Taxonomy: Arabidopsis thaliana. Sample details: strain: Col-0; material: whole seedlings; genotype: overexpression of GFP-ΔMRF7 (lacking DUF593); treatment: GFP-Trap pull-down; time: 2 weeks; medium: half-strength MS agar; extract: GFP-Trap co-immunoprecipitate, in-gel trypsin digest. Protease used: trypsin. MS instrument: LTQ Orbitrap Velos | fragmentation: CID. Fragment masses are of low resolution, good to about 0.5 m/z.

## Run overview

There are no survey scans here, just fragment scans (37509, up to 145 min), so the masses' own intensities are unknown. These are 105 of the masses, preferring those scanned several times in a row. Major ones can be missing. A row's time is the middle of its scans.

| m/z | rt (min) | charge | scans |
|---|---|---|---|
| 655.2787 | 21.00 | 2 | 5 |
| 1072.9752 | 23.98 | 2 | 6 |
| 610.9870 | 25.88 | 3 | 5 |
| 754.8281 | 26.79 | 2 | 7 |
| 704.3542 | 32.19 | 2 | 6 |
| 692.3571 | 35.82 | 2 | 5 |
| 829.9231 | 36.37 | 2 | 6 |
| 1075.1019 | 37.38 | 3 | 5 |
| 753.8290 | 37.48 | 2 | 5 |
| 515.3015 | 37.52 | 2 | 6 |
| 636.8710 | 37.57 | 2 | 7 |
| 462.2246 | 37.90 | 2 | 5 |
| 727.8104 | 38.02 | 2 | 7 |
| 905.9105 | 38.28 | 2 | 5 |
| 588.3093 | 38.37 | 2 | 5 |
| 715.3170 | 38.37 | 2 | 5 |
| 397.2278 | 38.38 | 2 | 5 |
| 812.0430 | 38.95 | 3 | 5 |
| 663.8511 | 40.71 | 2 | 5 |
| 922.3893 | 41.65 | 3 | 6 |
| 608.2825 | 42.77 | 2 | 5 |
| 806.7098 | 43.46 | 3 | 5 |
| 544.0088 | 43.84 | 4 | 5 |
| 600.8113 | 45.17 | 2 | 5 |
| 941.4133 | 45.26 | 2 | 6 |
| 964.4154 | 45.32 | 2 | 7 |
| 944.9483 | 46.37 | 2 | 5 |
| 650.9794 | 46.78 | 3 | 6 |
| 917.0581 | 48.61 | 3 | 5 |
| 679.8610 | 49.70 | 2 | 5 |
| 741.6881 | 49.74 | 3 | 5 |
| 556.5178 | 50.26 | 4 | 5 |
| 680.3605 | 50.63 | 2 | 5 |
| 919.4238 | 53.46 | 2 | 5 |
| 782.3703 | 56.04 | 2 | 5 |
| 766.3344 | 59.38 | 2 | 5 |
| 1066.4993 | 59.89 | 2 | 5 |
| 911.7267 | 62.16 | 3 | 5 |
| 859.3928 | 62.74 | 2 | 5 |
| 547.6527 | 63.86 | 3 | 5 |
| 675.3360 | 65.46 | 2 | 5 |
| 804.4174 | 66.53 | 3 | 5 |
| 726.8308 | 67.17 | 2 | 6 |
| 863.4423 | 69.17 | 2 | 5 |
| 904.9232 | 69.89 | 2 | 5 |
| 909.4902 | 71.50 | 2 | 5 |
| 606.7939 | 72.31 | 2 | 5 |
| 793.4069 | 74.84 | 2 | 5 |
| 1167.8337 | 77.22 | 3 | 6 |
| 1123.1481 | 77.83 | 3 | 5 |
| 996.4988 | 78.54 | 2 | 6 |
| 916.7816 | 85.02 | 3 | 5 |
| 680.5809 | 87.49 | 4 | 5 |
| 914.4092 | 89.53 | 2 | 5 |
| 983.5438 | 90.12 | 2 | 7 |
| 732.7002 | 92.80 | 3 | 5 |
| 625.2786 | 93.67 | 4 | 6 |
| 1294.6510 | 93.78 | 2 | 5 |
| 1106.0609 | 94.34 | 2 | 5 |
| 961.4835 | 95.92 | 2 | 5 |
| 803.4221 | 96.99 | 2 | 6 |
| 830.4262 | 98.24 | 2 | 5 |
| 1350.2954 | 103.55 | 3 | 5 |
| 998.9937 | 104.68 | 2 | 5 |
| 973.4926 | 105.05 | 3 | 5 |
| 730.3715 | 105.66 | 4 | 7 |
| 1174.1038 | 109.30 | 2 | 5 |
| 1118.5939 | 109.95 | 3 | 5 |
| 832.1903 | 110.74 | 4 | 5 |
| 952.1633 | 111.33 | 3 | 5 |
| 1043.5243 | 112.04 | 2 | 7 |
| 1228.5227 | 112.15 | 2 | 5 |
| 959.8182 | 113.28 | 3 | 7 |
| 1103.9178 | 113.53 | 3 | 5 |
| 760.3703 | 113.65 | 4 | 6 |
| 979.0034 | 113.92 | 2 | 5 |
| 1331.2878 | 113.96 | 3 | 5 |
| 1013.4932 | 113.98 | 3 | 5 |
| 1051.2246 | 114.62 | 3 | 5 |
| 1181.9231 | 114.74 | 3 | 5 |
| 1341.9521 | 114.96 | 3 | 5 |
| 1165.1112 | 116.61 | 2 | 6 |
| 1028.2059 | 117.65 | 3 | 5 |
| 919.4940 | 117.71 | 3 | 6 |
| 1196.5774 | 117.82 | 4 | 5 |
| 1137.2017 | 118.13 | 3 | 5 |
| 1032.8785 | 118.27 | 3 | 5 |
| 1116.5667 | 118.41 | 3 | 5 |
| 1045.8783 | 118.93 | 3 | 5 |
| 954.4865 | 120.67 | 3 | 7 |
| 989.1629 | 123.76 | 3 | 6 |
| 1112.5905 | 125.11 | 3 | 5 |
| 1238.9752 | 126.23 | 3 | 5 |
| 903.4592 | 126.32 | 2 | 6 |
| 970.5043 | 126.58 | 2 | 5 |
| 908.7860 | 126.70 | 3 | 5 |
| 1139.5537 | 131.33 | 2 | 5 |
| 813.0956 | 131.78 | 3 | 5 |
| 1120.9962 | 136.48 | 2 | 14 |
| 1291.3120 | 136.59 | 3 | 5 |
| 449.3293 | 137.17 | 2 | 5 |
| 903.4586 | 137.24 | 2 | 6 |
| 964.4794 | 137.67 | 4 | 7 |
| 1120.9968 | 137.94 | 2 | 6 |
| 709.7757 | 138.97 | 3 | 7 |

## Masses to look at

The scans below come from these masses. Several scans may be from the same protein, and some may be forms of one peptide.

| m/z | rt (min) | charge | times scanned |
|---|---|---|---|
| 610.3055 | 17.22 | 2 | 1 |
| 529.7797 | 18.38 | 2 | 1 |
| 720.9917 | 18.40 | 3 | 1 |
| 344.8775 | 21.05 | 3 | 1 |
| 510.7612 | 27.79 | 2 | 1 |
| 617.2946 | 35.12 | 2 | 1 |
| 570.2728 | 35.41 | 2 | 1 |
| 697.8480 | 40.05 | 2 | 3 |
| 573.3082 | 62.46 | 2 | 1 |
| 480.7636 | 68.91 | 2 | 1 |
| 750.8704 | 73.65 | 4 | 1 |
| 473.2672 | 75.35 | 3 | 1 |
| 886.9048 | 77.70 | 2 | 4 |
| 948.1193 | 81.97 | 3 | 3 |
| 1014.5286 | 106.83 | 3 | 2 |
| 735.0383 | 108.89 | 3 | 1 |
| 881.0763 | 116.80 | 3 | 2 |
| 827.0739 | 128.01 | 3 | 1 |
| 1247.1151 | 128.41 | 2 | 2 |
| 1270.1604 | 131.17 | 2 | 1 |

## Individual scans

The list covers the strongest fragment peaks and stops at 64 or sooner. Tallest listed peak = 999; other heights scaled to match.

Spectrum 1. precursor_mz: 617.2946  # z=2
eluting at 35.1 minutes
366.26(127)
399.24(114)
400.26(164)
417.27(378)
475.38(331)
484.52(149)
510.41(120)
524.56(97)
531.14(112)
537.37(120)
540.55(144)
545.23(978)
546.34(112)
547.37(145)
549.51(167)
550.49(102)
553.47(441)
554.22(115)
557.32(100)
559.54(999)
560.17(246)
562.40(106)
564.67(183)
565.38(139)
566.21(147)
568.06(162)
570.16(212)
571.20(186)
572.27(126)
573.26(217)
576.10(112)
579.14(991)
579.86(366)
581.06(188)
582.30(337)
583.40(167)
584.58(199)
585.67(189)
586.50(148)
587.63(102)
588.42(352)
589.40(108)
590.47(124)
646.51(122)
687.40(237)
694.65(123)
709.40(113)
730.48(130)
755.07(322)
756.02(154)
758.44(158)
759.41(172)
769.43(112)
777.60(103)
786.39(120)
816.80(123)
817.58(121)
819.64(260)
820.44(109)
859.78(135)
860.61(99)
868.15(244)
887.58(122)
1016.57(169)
Fragment annotation:
475.38 y4
588.42 y5
687.40 y6
758.44 y7
887.58 y8
1016.57 y9
759.41 b7
589.40 y5 isotope
Interpretation: GC(+57.02)EEAVIEQAK
Match probability: 90%
Protein: Protein ROOT HAIR DEFECTIVE 3 (RHD3, P93042)

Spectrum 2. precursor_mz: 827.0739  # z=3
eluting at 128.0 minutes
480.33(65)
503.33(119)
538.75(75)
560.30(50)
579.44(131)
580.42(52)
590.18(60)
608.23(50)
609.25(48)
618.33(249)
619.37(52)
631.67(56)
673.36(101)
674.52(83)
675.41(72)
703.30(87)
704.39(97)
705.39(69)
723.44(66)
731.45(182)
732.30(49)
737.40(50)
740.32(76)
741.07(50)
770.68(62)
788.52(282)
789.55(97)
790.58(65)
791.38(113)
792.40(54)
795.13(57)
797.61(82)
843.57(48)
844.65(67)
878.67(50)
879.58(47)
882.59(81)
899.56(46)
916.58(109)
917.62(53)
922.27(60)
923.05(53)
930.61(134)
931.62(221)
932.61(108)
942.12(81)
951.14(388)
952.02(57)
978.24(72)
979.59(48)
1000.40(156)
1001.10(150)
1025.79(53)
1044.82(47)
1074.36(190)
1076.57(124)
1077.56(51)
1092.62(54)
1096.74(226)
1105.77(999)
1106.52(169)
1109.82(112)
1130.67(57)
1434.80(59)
Fragment annotation:
503.33 y5
618.33 y6
731.45 y7
788.52 y8
916.58 y9
1076.57 y10
797.61 y14++
951.14 y17++
1000.40 y18++
1105.77 y20++
480.33 b5
579.44 b6
723.44 b8
1130.67 b11
931.62 b17++
1074.36 b20++
1109.82 b21++
899.56 y9-NH3
942.12 y17-H2O++
1096.74 y20-H2O++
580.42 b6 isotope
619.37 y6 isotope
732.30 y7 isotope
789.55 y8 isotope
917.62 y9 isotope
1077.56 y10 isotope
Interpretation: GLVPLVGSYDESWC(+57.02)QGLDGLASR
Match probability: 99%
Protein: Fructose-bisphosphate aldolase 1, chloroplastic (FBA1, Q9SJU4)

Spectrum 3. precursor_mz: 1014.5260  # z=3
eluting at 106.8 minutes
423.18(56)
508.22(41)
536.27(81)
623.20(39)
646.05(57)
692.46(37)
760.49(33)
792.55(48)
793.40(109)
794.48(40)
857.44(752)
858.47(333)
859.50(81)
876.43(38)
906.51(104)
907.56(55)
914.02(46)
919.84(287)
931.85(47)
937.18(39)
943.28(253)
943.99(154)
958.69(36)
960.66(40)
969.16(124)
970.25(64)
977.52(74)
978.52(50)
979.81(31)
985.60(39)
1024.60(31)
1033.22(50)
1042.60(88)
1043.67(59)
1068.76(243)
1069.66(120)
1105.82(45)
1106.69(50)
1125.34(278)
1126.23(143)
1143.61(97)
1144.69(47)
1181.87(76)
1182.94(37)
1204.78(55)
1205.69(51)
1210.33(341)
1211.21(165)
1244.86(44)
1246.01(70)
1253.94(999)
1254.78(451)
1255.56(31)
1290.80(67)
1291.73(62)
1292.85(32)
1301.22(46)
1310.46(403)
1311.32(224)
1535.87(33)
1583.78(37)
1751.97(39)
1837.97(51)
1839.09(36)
Fragment annotation:
760.49 y7
857.44 y8
985.60 y9
1042.60 y10
1143.61 y11
1290.80 y12
1837.97 y17
969.16 y18++
1033.22 y19++
1068.76 y20++
1125.34 y21++
1181.87 y22++
1210.33 y23++
1253.94 y24++
1310.46 y25++
943.28 y27+++
423.18 b4
536.27 b5
623.20 b6
793.40 b8
906.51 b9
977.52 b10
1204.78 b12
1291.73 b13
1751.97 b17
1301.22 y25-H2O++
919.84 y17++ or y26+++
794.48 b8 isotope
858.47 y8 isotope
907.56 b9 isotope
978.52 b10 isotope
1043.67 y10 isotope
1144.69 y11 isotope
1205.69 b12 isotope
1292.85 b13 isotope
1839.09 y17 isotope
Interpretation: VDAHLSGLLAQVSSEEDFTGKPGQSTVLR
Match probability: 99%
Protein: Leucine aminopeptidase 1 (LAP1, P30184)

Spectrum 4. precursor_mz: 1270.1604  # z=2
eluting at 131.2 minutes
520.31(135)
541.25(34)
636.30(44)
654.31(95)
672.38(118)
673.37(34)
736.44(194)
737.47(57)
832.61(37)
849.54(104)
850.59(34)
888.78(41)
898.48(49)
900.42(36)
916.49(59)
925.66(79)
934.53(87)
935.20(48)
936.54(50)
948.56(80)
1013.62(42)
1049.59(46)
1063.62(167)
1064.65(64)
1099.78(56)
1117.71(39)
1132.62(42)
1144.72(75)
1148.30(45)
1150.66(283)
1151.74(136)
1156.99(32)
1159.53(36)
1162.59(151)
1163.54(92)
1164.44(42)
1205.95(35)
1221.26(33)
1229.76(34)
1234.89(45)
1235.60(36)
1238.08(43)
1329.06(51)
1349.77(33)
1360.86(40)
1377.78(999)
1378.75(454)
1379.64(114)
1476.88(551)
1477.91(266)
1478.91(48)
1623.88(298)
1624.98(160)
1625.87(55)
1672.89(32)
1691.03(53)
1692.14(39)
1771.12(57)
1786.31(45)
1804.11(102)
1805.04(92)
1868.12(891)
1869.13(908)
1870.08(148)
Fragment annotation:
520.31 y4
736.44 y6
849.54 y7
948.56 y8
1150.66 y10
1377.78 y12
1476.88 y13
1623.88 y14
1771.12 y15
1868.12 y16
934.53 y16++
1099.78 y20++
672.38 b7
916.49 b9
1162.59 b11
1691.03 b16
1804.11 b17
1132.62 y10-H2O
654.31 b7-H2O
898.48 b9-H2O
1144.72 b11-H2O
1672.89 b16-H2O
1063.62 y9 or b10
673.37 b7 isotope
737.47 y6 isotope
850.59 y7 isotope
1151.74 y10 isotope
1163.54 b11 isotope
1378.75 y12 isotope
1477.91 y13 isotope
1624.98 y14 isotope
1692.14 b16 isotope
1805.04 b17 isotope
1869.13 y16 isotope
Interpretation: LLDGSGEPFFVLNSDVISEYPLK
Match probability: 99%
Protein: Mannose-1-phosphate guanylyltransferase 1 (CYT1, O22287)

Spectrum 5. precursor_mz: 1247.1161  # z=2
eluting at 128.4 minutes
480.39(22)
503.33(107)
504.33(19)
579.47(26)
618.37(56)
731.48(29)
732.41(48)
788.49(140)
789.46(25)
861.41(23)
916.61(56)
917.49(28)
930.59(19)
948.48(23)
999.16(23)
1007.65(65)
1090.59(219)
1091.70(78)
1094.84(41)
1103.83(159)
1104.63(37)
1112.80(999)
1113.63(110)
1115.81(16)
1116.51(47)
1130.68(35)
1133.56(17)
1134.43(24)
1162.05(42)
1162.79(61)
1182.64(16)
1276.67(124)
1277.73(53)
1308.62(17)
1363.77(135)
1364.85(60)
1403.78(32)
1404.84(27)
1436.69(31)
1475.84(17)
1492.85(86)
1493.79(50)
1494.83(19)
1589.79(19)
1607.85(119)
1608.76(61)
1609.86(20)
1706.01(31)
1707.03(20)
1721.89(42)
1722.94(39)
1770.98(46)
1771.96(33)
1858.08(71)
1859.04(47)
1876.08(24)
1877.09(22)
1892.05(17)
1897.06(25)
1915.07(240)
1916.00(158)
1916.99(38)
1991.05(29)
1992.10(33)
Against scan 2, the neutral mass is about 14.02 Da heavier. The peaks in common include that scan's b5, b6, b11, y5, y7, y8 and y9. Moved by the same mass, divided by the ion's charge: that scan's y10 to 1090.59, y18++ to 1007.65, y20++ to 1112.80.
Fragment annotation:
503.33 y5
731.48 y7
788.49 y8
916.61 y9
1090.59 y10
1276.67 y11
1363.77 y12
1492.85 y13
1607.85 y14
1770.98 y15
1915.07 y17
1007.65 y18++
1112.80 y20++
480.39 b5
579.47 b6
1130.68 b11
1403.78 b13
1706.01 b15
1876.08 b17
1991.05 b18
1589.79 y14-H2O
1897.06 y17-H2O
1103.83 y20-H2O++
504.33 y5 isotope
789.46 y8 isotope
917.49 y9 isotope
1091.70 y10 isotope
1277.73 y11 isotope
1364.85 y12 isotope
1404.84 b13 isotope
1493.79 y13 isotope
1608.76 y14 isotope
1707.03 b15 isotope
1771.96 y15 isotope
1877.09 b17 isotope
1916.00 y17 isotope
1992.10 b18 isotope
Interpretation: GLVPLVGSYDESWC(+71.04)QGLDGLASR
Match probability: 90%
Protein: Fructose-bisphosphate aldolase 1, chloroplastic (FBA1, Q9SJU4)

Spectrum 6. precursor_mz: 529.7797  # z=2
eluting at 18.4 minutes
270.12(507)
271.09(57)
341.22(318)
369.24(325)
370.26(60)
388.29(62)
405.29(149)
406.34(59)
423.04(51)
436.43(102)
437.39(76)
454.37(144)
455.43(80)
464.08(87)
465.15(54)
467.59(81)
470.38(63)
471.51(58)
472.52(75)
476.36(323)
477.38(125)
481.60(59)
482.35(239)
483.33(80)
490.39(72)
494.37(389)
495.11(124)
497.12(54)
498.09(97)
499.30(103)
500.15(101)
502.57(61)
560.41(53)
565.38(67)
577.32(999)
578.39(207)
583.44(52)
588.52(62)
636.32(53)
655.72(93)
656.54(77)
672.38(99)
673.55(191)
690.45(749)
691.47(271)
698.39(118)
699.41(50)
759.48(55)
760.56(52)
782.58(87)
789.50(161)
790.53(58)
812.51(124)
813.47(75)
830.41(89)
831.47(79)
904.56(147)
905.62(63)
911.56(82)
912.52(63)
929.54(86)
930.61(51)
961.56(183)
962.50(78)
Fragment annotation:
405.29 y4
476.36 y5
577.32 y6
690.45 y7
789.50 y8
904.56 y9
961.56 y10
270.12 b3
369.24 b4
482.35 b5
583.44 b6
912.52 b10
388.29 y4-NH3
560.41 y6-NH3
565.38 b6-H2O
636.32 b7-H2O
341.22 a4
454.37 a5
370.26 b4 isotope
477.38 y5 isotope
483.33 b5 isotope
578.39 y6 isotope
691.47 y7 isotope
790.53 y8 isotope
905.62 y9 isotope
962.50 y10 isotope
Interpretation: PGDVITASNGK
Match probability: 80%
Alternative assignments: PGDVLTASNGK (prob. 20%)
Leucine and isoleucine cannot be told apart here.
Protein: Leucine aminopeptidase 1 (LAP1, P30184) (or a close relative)

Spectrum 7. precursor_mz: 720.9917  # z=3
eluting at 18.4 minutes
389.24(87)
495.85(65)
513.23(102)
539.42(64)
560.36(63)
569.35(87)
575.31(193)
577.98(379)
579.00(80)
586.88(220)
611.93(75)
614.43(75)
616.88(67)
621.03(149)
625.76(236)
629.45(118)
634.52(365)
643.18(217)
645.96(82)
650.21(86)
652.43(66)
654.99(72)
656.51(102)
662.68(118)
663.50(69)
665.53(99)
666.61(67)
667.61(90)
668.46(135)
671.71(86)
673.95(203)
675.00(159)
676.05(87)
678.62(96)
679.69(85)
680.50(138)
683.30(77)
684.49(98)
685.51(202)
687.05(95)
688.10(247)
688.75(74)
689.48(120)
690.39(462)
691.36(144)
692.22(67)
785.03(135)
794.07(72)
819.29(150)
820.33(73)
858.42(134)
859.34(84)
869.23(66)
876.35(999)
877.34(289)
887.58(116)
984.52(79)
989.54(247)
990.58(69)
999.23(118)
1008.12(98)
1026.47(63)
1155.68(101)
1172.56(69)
Fragment annotation:
389.24 y3
575.31 y5
690.39 y6
819.29 y7
876.35 y8
989.54 y9
616.88 y11++
678.62 y18+++
685.51 b6
1172.56 b10
586.88 b10++
671.71 b12++
794.07 b14++
858.42 y8-H2O
668.46 b6-NH3
1026.47 b9-NH3
577.98 b10-H2O++
634.52 b11-H2O++
785.03 b14-H2O++
1008.12 b18++ or y18-H2O++
691.36 y6 isotope
820.33 y7 isotope
859.34 y8-H2O isotope
877.34 y8 isotope
990.58 y9 isotope
Interpretation: QTKPETEDNELGEDGENQK
Match probability: 99%
Protein: Probable methyltransferase PMT26 (At5g64030, Q8L7V3)

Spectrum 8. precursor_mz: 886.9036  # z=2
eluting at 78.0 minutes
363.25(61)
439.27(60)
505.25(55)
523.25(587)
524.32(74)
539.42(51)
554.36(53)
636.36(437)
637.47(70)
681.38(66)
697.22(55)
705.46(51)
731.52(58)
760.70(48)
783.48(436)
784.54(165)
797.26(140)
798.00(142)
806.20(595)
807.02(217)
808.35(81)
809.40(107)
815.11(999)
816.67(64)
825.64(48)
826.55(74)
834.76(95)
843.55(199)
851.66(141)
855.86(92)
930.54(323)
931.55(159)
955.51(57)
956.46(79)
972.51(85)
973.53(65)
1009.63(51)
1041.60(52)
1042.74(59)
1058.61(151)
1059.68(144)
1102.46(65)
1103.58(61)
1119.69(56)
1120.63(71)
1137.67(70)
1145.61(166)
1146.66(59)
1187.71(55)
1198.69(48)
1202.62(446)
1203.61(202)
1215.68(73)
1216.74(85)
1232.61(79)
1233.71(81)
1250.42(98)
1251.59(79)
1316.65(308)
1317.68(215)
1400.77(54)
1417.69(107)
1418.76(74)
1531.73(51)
Fragment annotation:
363.25 y3
523.25 y4
636.36 y5
783.48 y6
930.54 y7
1058.61 y8
1145.61 y9
1202.62 y10
1316.65 y11
1417.69 y12
1531.73 y13
815.11 y14++
1137.67 b11
505.25 y4-H2O
1041.60 y8-NH3
1400.77 y12-NH3
439.27 b5-H2O
554.36 b6-NH3
826.55 b9-NH3
972.51 b10-H2O
1119.69 b11-H2O
1120.63 b11-NH3
1232.61 b12-H2O
1233.71 b12-NH3
843.55 y15++ or b9
524.32 y4 isotope
637.47 y5 isotope
784.54 y6 isotope
931.55 y7 isotope
1146.66 y9 isotope
1203.61 y10 isotope
1317.68 y11 isotope
1418.76 y12 isotope
Interpretation: SGPNTNGSQFFIC(+57.02)TDK
Match probability: 99%
Protein: Peptidyl-prolyl cis-trans isomerase CYP18-4 (CYP18-4, Q42406)

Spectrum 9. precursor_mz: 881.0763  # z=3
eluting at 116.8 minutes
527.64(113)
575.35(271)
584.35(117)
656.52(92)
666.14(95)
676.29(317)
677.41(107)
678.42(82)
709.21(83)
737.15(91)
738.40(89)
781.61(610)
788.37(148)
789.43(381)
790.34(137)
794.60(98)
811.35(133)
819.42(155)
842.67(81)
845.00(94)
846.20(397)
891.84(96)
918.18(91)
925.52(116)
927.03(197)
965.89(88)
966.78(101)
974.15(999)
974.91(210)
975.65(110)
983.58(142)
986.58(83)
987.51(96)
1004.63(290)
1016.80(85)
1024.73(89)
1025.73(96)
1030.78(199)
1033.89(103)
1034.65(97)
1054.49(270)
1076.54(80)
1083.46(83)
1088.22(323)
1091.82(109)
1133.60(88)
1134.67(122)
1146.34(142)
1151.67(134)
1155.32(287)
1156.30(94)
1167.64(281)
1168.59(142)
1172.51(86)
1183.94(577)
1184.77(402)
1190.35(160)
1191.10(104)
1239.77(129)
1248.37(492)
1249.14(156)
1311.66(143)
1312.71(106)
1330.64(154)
Fragment annotation:
575.35 y4
676.29 y5
789.43 y6
1004.63 y8
1151.67 y9
1311.66 y10
656.52 y10++
794.60 y12++
811.35 b7
925.52 b8
1054.49 b9
1167.64 b10
584.35 b10++
1330.64 b11
666.14 b11++
819.42 b13++
927.03 b15++
983.58 b16++
1155.32 b19++
1248.37 b20++
986.58 y8-H2O
987.51 y8-NH3
1133.60 y9-H2O
677.41 y5 isotope
790.34 y6 isotope
1168.59 b10 isotope
1312.71 y10 isotope
Interpretation: DSTHQELNELYC(+57.02)FNTLTNQWK
Match probability: 99%
Protein: thiohydroximate-O-sulfate sulfate/sulfur-lyase (nitrile-forming) (AT9943_LOCUS10409, A0A7G2EIY8)

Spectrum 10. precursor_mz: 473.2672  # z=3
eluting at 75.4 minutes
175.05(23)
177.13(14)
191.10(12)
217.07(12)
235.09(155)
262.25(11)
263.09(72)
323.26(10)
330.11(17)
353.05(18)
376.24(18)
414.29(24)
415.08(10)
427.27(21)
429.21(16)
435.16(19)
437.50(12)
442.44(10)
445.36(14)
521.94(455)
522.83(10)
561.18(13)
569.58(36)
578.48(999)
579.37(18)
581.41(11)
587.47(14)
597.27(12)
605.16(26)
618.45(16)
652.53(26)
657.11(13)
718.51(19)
Fragment annotation:
521.94 y10++
578.48 y11++
652.53 y12++
414.29 y4-H2O
Interpretation: NFNLTGLILGNNK
Match probability: 90%
Protein: Receptor-like protein 11 (RLP11, Q9C9H6)

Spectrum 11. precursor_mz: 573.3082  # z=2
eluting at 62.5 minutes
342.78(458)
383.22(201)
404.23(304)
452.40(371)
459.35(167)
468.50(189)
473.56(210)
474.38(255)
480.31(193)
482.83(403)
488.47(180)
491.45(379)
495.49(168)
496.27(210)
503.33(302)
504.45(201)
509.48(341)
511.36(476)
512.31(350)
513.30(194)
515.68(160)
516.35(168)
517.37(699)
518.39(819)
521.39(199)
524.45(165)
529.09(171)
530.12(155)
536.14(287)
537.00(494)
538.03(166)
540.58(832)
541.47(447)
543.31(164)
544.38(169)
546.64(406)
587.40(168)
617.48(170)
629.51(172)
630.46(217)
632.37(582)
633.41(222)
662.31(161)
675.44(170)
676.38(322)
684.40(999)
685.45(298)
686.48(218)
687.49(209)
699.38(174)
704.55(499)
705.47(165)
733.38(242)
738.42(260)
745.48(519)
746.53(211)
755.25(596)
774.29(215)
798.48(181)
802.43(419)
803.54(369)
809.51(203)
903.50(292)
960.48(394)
Fragment annotation:
404.23 y4
517.37 y5
630.46 y6
802.43 y8
903.50 y9
452.40 y9++
459.35 b4
516.35 b5
629.51 b6
Interpretation: ELTN(+0.98)GILEAGK
Match probability: 65%
Protein: Glutamate-1-semialdehyde 2,1-aminomutase 2, chloroplastic (GSA2, Q42522) (or a close relative), if the peptide is right

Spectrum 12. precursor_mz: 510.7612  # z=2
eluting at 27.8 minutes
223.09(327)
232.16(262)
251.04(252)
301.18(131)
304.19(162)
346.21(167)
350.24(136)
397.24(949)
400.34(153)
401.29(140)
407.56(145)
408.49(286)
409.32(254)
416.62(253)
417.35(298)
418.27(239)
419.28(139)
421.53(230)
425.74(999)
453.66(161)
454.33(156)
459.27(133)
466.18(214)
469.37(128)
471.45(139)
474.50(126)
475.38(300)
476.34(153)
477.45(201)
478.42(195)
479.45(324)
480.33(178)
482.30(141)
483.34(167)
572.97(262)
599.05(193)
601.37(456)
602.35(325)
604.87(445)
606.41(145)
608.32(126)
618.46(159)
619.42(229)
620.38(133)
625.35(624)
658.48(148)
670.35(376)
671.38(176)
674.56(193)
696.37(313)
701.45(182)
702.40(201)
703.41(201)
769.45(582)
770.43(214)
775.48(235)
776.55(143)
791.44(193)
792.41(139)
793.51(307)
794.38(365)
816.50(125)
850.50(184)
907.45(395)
Fragment annotation:
409.32 y3
625.35 y5
696.37 y6
793.51 y7
397.24 y7++
850.50 y8
425.74 y8++
907.45 y9
454.33 y9++
608.32 y5-NH3
775.48 b8 or y7-H2O
Interpretation: LGGPADTYAR
Match probability: 99%
Protein: 3-isopropylmalate dehydratase large subunit, chloroplastic (IIL1, Q94AR8)

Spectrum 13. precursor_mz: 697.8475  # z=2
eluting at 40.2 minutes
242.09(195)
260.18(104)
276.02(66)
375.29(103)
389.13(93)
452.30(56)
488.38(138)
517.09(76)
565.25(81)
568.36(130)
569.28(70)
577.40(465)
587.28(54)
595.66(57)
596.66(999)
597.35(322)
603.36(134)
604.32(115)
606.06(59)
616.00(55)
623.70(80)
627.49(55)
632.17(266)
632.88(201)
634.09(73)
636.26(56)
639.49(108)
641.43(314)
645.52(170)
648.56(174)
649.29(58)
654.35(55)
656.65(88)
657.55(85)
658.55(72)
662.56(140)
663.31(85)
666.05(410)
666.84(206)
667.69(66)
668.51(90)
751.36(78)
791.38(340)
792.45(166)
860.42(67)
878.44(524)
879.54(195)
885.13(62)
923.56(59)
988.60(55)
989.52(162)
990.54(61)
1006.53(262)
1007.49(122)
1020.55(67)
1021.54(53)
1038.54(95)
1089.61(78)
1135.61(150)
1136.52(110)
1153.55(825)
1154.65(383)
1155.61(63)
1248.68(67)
Fragment annotation:
260.18 y2
375.29 y3
488.38 y4
603.36 y5
791.38 y7
878.44 y8
1006.53 y9
1153.55 y10
577.40 y10++
641.43 y11++
242.09 b2
389.13 b3
604.32 b5
1020.55 b9
1135.61 b10
1248.68 b11
860.42 y8-H2O
988.60 y9-H2O
989.52 y9-NH3
587.28 b5-NH3
879.54 y8 isotope
990.54 y9-NH3 isotope
1007.49 y9 isotope
1021.54 b9 isotope
1154.65 y10 isotope
Interpretation: IQM(+15.99)QSSTDLDLK
Match probability: 99%
Protein: Citrate synthase 4, mitochondrial (CSY4, P20115)

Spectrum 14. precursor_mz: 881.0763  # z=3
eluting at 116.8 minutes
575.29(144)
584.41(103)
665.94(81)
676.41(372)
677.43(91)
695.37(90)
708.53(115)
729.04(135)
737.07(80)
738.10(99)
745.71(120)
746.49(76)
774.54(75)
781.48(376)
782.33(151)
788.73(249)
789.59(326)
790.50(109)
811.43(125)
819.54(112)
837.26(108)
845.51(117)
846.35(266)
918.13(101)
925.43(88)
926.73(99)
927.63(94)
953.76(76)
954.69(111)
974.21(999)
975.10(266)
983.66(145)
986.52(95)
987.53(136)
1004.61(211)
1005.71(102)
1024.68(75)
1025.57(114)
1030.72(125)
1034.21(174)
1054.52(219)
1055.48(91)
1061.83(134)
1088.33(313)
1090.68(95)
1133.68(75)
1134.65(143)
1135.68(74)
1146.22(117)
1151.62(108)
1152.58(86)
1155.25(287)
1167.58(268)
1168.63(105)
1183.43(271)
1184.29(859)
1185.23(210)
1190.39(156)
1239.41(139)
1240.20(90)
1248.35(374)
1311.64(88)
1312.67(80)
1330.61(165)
Same precursor as scan 9 and at about the same time. Shared peaks include that scan's b16++, b19++, b20++, y5, y6, y8, y9 and y10.
Fragment annotation:
676.41 y5
789.59 y6
1004.61 y8
1151.62 y9
1311.64 y10
738.10 y11++
811.43 b7
925.43 b8
1054.52 b9
1167.58 b10
584.41 b10++
1330.61 b11
665.94 b11++
819.54 b13++
983.66 b16++
1034.21 b17++
1155.25 b19++
1248.35 b20++
986.52 y8-H2O
987.53 y8-NH3
1133.68 y9-H2O
1134.65 y9-NH3
737.07 b12-H2O++
918.13 b15-H2O++
1146.22 b19-H2O++
575.29 y4 or b10-H2O++
677.43 y5 isotope
790.50 y6 isotope
1005.71 y8 isotope
1055.48 b9 isotope
1135.68 y9-NH3 isotope
1152.58 y9 isotope
1168.63 b10 isotope
Interpretation: DSTHQELNELYC(+57.02)FNTLTNQWK
Match probability: 99%
Protein: thiohydroximate-O-sulfate sulfate/sulfur-lyase (nitrile-forming) (AT9943_LOCUS10409, A0A7G2EIY8)

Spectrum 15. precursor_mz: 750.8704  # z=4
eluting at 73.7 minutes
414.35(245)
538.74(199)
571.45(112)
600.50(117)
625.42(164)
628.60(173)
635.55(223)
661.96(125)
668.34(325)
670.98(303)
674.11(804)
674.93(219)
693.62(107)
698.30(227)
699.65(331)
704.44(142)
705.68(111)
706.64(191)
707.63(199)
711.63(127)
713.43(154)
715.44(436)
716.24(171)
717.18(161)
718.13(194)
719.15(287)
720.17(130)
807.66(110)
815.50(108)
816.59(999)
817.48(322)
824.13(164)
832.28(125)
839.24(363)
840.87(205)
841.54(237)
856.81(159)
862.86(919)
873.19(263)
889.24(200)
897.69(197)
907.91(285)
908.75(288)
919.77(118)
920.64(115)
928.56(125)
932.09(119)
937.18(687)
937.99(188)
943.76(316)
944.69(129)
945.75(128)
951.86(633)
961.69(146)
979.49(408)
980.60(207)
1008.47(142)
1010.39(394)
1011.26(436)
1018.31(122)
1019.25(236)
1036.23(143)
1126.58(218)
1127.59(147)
Fragment annotation:
414.35 y4
715.44 y7
979.49 y9
1126.58 y10
571.45 b14++
635.55 b16++
670.98 b17++
699.65 b18++
873.19 b21++
937.18 b22++
1010.39 b23++
674.11 b23+++
862.86 b28+++
951.86 b31+++
841.54 a10
816.59 b20++ or y8
1127.59 y10 isotope
Interpretation: RKPTSGAGGGGASGGAAGSM(+15.99)LQFYTDDAPGLK with an M+2 precursor
Match probability: 90%
Protein: Protein transport protein Sec61 subunit beta (At2g45070, P38389)

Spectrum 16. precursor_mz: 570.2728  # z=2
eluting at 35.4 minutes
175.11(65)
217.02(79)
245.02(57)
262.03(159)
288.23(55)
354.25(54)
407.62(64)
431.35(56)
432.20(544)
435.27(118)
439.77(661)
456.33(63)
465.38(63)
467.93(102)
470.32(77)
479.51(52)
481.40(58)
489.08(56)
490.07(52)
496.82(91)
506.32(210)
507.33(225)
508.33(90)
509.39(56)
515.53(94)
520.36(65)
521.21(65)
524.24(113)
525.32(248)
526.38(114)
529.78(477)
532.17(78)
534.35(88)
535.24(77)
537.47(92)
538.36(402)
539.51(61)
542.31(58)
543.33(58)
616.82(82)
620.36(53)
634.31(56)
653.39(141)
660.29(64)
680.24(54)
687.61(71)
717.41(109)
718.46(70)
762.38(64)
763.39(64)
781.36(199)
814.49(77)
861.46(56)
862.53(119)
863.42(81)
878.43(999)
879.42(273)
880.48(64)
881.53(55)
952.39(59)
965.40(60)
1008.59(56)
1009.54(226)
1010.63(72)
Fragment annotation:
175.11 y1
288.23 y2
435.27 y3
506.32 y4
653.39 y5
781.36 y6
878.43 y7
439.77 y7++
496.82 y8++
262.03 b2
634.31 b5
965.40 b8
763.39 y6-H2O
861.46 y7-NH3
245.02 b2-NH3
879.42 y7 isotope
Interpretation: M(+15.99)NPQM(+15.99)AFIR
Match probability: 99%
Protein: Sterol carrier protein 2 (SCP2, Q9FMN0)

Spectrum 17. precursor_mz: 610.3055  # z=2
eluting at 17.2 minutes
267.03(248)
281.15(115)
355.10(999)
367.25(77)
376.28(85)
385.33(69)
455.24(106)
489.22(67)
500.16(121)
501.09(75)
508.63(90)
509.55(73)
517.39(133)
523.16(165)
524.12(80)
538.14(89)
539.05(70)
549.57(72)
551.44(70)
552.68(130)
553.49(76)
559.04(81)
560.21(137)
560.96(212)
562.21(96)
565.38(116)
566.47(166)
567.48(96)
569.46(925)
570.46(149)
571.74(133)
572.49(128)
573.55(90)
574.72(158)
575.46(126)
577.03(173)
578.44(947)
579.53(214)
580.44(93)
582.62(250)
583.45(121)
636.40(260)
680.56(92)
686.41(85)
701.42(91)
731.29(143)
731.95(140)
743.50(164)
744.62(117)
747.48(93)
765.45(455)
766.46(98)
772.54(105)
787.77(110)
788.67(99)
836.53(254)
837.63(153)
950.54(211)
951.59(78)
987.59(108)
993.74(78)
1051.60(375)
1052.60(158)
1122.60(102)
Fragment annotation:
376.28 y4
636.40 y6
765.45 y7
836.53 y8
950.54 y9
1051.60 y10
1122.60 y11
455.24 b5
747.48 y7-H2O
367.25 b4-NH3
766.46 y7 isotope
837.63 y8 isotope
951.59 y9 isotope
1052.60 y10 isotope
Interpretation: PATNAELM(+15.99)ASAK
Match probability: 99%
Protein: Nodulin-related protein 2 (At1g13930, Q9XI93) (or a close relative)

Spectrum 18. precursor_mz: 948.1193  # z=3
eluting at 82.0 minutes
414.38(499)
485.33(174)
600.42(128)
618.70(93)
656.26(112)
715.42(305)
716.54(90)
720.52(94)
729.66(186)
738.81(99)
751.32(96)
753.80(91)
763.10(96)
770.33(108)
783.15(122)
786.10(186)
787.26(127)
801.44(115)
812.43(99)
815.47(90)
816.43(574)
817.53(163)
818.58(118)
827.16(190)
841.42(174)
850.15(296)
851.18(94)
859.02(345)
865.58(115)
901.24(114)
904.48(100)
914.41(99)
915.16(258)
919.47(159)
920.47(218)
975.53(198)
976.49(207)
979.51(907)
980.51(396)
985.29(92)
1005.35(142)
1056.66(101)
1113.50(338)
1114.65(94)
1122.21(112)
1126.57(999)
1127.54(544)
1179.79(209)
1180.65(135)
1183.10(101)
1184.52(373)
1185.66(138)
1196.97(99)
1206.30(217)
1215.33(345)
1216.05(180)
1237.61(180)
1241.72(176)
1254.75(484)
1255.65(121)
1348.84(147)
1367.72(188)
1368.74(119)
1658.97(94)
Fragment annotation:
414.38 y4
485.33 y5
600.42 y6
715.42 y7
816.43 y8
979.51 y9
1126.57 y10
1367.72 y12
801.44 y14++
865.58 y16++
901.24 y17++
770.33 b10
841.42 b11
1184.52 b16
1241.72 b17
738.81 b19++
859.02 b21++
1122.21 b25++
1179.79 b26++
1237.61 y11-NH3
920.47 y18-H2O++
786.10 b20-H2O++
850.15 b21-H2O++
1206.30 b27-H2O++ or y27-H2O++
1215.33 y27++ or b27++
1254.75 y11 or b28-H2O++
1348.84 b30++ or y30-H2O++
716.54 y7 isotope
817.53 y8 isotope
980.51 y9 isotope
1127.54 y10 isotope
1185.66 b16 isotope
1368.74 y12 isotope
Interpretation: KPTSGAGGGGASGGAAGSM(+15.99)LQFYTDDAPGLK
Match probability: 99%
Protein: Protein transport protein Sec61 subunit beta (At2g45070, P38389)

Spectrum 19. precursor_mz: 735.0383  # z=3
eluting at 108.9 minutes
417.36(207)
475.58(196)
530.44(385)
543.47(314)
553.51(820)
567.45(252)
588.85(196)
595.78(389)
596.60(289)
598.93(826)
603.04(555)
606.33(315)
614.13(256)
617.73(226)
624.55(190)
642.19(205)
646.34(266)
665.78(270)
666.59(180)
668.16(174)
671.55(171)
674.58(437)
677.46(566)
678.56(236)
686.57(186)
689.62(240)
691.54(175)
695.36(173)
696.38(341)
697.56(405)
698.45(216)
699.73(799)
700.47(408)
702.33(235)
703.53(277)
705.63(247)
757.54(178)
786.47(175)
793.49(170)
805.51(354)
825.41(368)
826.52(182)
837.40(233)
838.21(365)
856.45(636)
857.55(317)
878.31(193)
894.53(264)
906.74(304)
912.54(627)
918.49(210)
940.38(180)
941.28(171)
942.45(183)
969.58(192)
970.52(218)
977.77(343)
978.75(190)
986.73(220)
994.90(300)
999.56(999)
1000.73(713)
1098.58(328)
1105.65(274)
Compared with scan 3, the neutral mass is about 838.46 Da lighter. Shared peaks include scan 3's b8, b9 and b10. Shifted by that mass, divided by the ion's charge: that scan's y17 to 999.56 (y9 here), y19++ to 614.13 (y11++ here).
Fragment annotation:
567.45 y5
696.38 y6
825.41 y7
912.54 y8
999.56 y9
1098.58 y10
614.13 y11++
702.33 y20+++
793.49 b8
906.74 b9
977.77 b10
1105.65 b11
553.51 b11++
603.04 b12++
646.34 b13++
894.53 y8-H2O
826.52 y7 isotope
978.75 b10 isotope
Interpretation: VDAHLSGLLAQVSSEEDFTGK
Match probability: 99%
Protein: Leucine aminopeptidase 1 (LAP1, P30184)

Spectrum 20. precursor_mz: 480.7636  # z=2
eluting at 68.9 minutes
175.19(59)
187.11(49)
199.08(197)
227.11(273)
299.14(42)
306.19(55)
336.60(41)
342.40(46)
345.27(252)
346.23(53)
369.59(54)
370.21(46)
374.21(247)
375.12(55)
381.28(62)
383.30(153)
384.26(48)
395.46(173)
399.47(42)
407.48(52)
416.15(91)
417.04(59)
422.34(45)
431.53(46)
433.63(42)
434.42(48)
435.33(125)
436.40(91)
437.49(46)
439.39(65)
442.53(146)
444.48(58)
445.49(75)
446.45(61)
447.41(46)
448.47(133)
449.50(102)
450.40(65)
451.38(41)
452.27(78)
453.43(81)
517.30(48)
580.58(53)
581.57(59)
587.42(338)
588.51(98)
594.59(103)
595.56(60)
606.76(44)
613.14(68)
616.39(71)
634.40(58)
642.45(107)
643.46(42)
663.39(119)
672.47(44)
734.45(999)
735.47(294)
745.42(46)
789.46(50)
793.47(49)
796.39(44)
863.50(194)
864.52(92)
Fragment annotation:
175.19 y1
345.27 y3
587.42 y5
734.45 y6
863.50 y7
227.11 b2
374.21 b3
616.39 b5
199.08 a2
375.12 b3 isotope
588.51 y5 isotope
735.47 y6 isotope
864.52 y7 isotope
Interpretation: PEFIEGIR
Match probability: 98%
Protein: Glutamate-1-semialdehyde 2,1-aminomutase 2, chloroplastic (GSA2, Q42522)

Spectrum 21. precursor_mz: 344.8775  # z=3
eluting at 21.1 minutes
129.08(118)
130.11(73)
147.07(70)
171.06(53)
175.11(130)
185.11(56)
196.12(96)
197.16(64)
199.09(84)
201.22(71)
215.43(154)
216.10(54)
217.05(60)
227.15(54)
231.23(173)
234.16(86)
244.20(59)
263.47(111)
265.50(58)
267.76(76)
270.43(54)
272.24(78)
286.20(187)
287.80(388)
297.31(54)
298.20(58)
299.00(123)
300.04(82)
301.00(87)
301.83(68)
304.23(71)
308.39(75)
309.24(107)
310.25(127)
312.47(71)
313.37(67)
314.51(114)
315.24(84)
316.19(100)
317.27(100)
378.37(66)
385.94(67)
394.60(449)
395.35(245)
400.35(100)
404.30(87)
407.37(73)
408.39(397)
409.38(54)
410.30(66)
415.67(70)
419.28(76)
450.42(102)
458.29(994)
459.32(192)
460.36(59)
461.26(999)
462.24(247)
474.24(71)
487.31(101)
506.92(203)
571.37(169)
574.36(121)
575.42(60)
Fragment annotation:
147.07 y1
234.16 y2
404.30 y4
461.26 y5
231.23 y5++
574.36 y6
287.80 y6++
394.60 y8++
244.20 b2
458.29 b4
571.37 b5
286.20 b5++
129.08 y1-H2O
316.19 y3-NH3
459.32 b4 isotope
462.24 y5 isotope
575.42 y6 isotope
Interpretation: KDTIIGAVSK with an M+1 precursor
Match probability: 99%
Protein: Thioredoxin M1, chloroplastic (At1g03680, O48737)

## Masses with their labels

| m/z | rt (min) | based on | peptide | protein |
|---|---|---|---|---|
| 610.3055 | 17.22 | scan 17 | PATNAELM(+15.99)ASAK | At1g13930 (or a close relative) |
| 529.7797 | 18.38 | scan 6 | PGDVITASNGK (I or L uncertain) | LAP1 (or a close relative) |
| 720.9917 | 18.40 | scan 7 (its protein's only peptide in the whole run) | QTKPETEDNELGEDGENQK | At5g64030 (rests on one peptide) |
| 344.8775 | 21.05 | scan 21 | KDTIIGAVSK with an M+1 precursor | At1g03680 |
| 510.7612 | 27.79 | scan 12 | LGGPADTYAR | IIL1 |
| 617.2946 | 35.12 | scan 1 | GC(+57.02)EEAVIEQAK | RHD3 |
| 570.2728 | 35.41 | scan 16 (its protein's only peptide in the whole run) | M(+15.99)NPQM(+15.99)AFIR | SCP2 (rests on one peptide) |
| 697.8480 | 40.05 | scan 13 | IQM(+15.99)QSSTDLDLK | CSY4 |
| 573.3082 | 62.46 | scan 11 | ELTN(+0.98)GILEAGK (uncertain) | GSA2 (or a close relative), if the peptide is right |
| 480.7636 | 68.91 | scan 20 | PEFIEGIR | GSA2 |
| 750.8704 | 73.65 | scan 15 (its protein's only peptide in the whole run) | RKPTSGAGGGGASGGAAGSM(+15.99)LQFYTDDAPGLK with an M+2 precursor | At2g45070 (rests on one peptide) |
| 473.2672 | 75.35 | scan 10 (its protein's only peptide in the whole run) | NFNLTGLILGNNK | RLP11 (rests on one peptide) |
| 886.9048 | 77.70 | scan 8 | SGPNTNGSQFFIC(+57.02)TDK | CYP18-4 |
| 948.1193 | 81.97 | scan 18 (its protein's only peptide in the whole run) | KPTSGAGGGGASGGAAGSM(+15.99)LQFYTDDAPGLK | At2g45070 (rests on one peptide) |
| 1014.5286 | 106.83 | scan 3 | VDAHLSGLLAQVSSEEDFTGKPGQSTVLR | LAP1 |
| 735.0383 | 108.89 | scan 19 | VDAHLSGLLAQVSSEEDFTGK | LAP1 |
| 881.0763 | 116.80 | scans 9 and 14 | DSTHQELNELYC(+57.02)FNTLTNQWK | thiohydroximate-O-sulfate sulfate/sulfur-lyase (nitrile-forming) (A0A7G2EIY8) |
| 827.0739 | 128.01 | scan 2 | GLVPLVGSYDESWC(+57.02)QGLDGLASR | FBA1 |
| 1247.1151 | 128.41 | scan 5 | GLVPLVGSYDESWC(+71.04)QGLDGLASR | FBA1 |
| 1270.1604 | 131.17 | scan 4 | LLDGSGEPFFVLNSDVISEYPLK | CYT1 |

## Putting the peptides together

- Scans 3, 6 and 19: 3 peptides of Leucine aminopeptidase 1 (LAP1, P30184). These scans cover residues 60-88 and 355-365 of its 520 residues. 1 of the peptides could also come from a close relative.
- Scans 15 and 18: 2 peptides of Protein transport protein Sec61 subunit beta (At2g45070, P38389). These scans cover residues 21-52 of its 82 residues.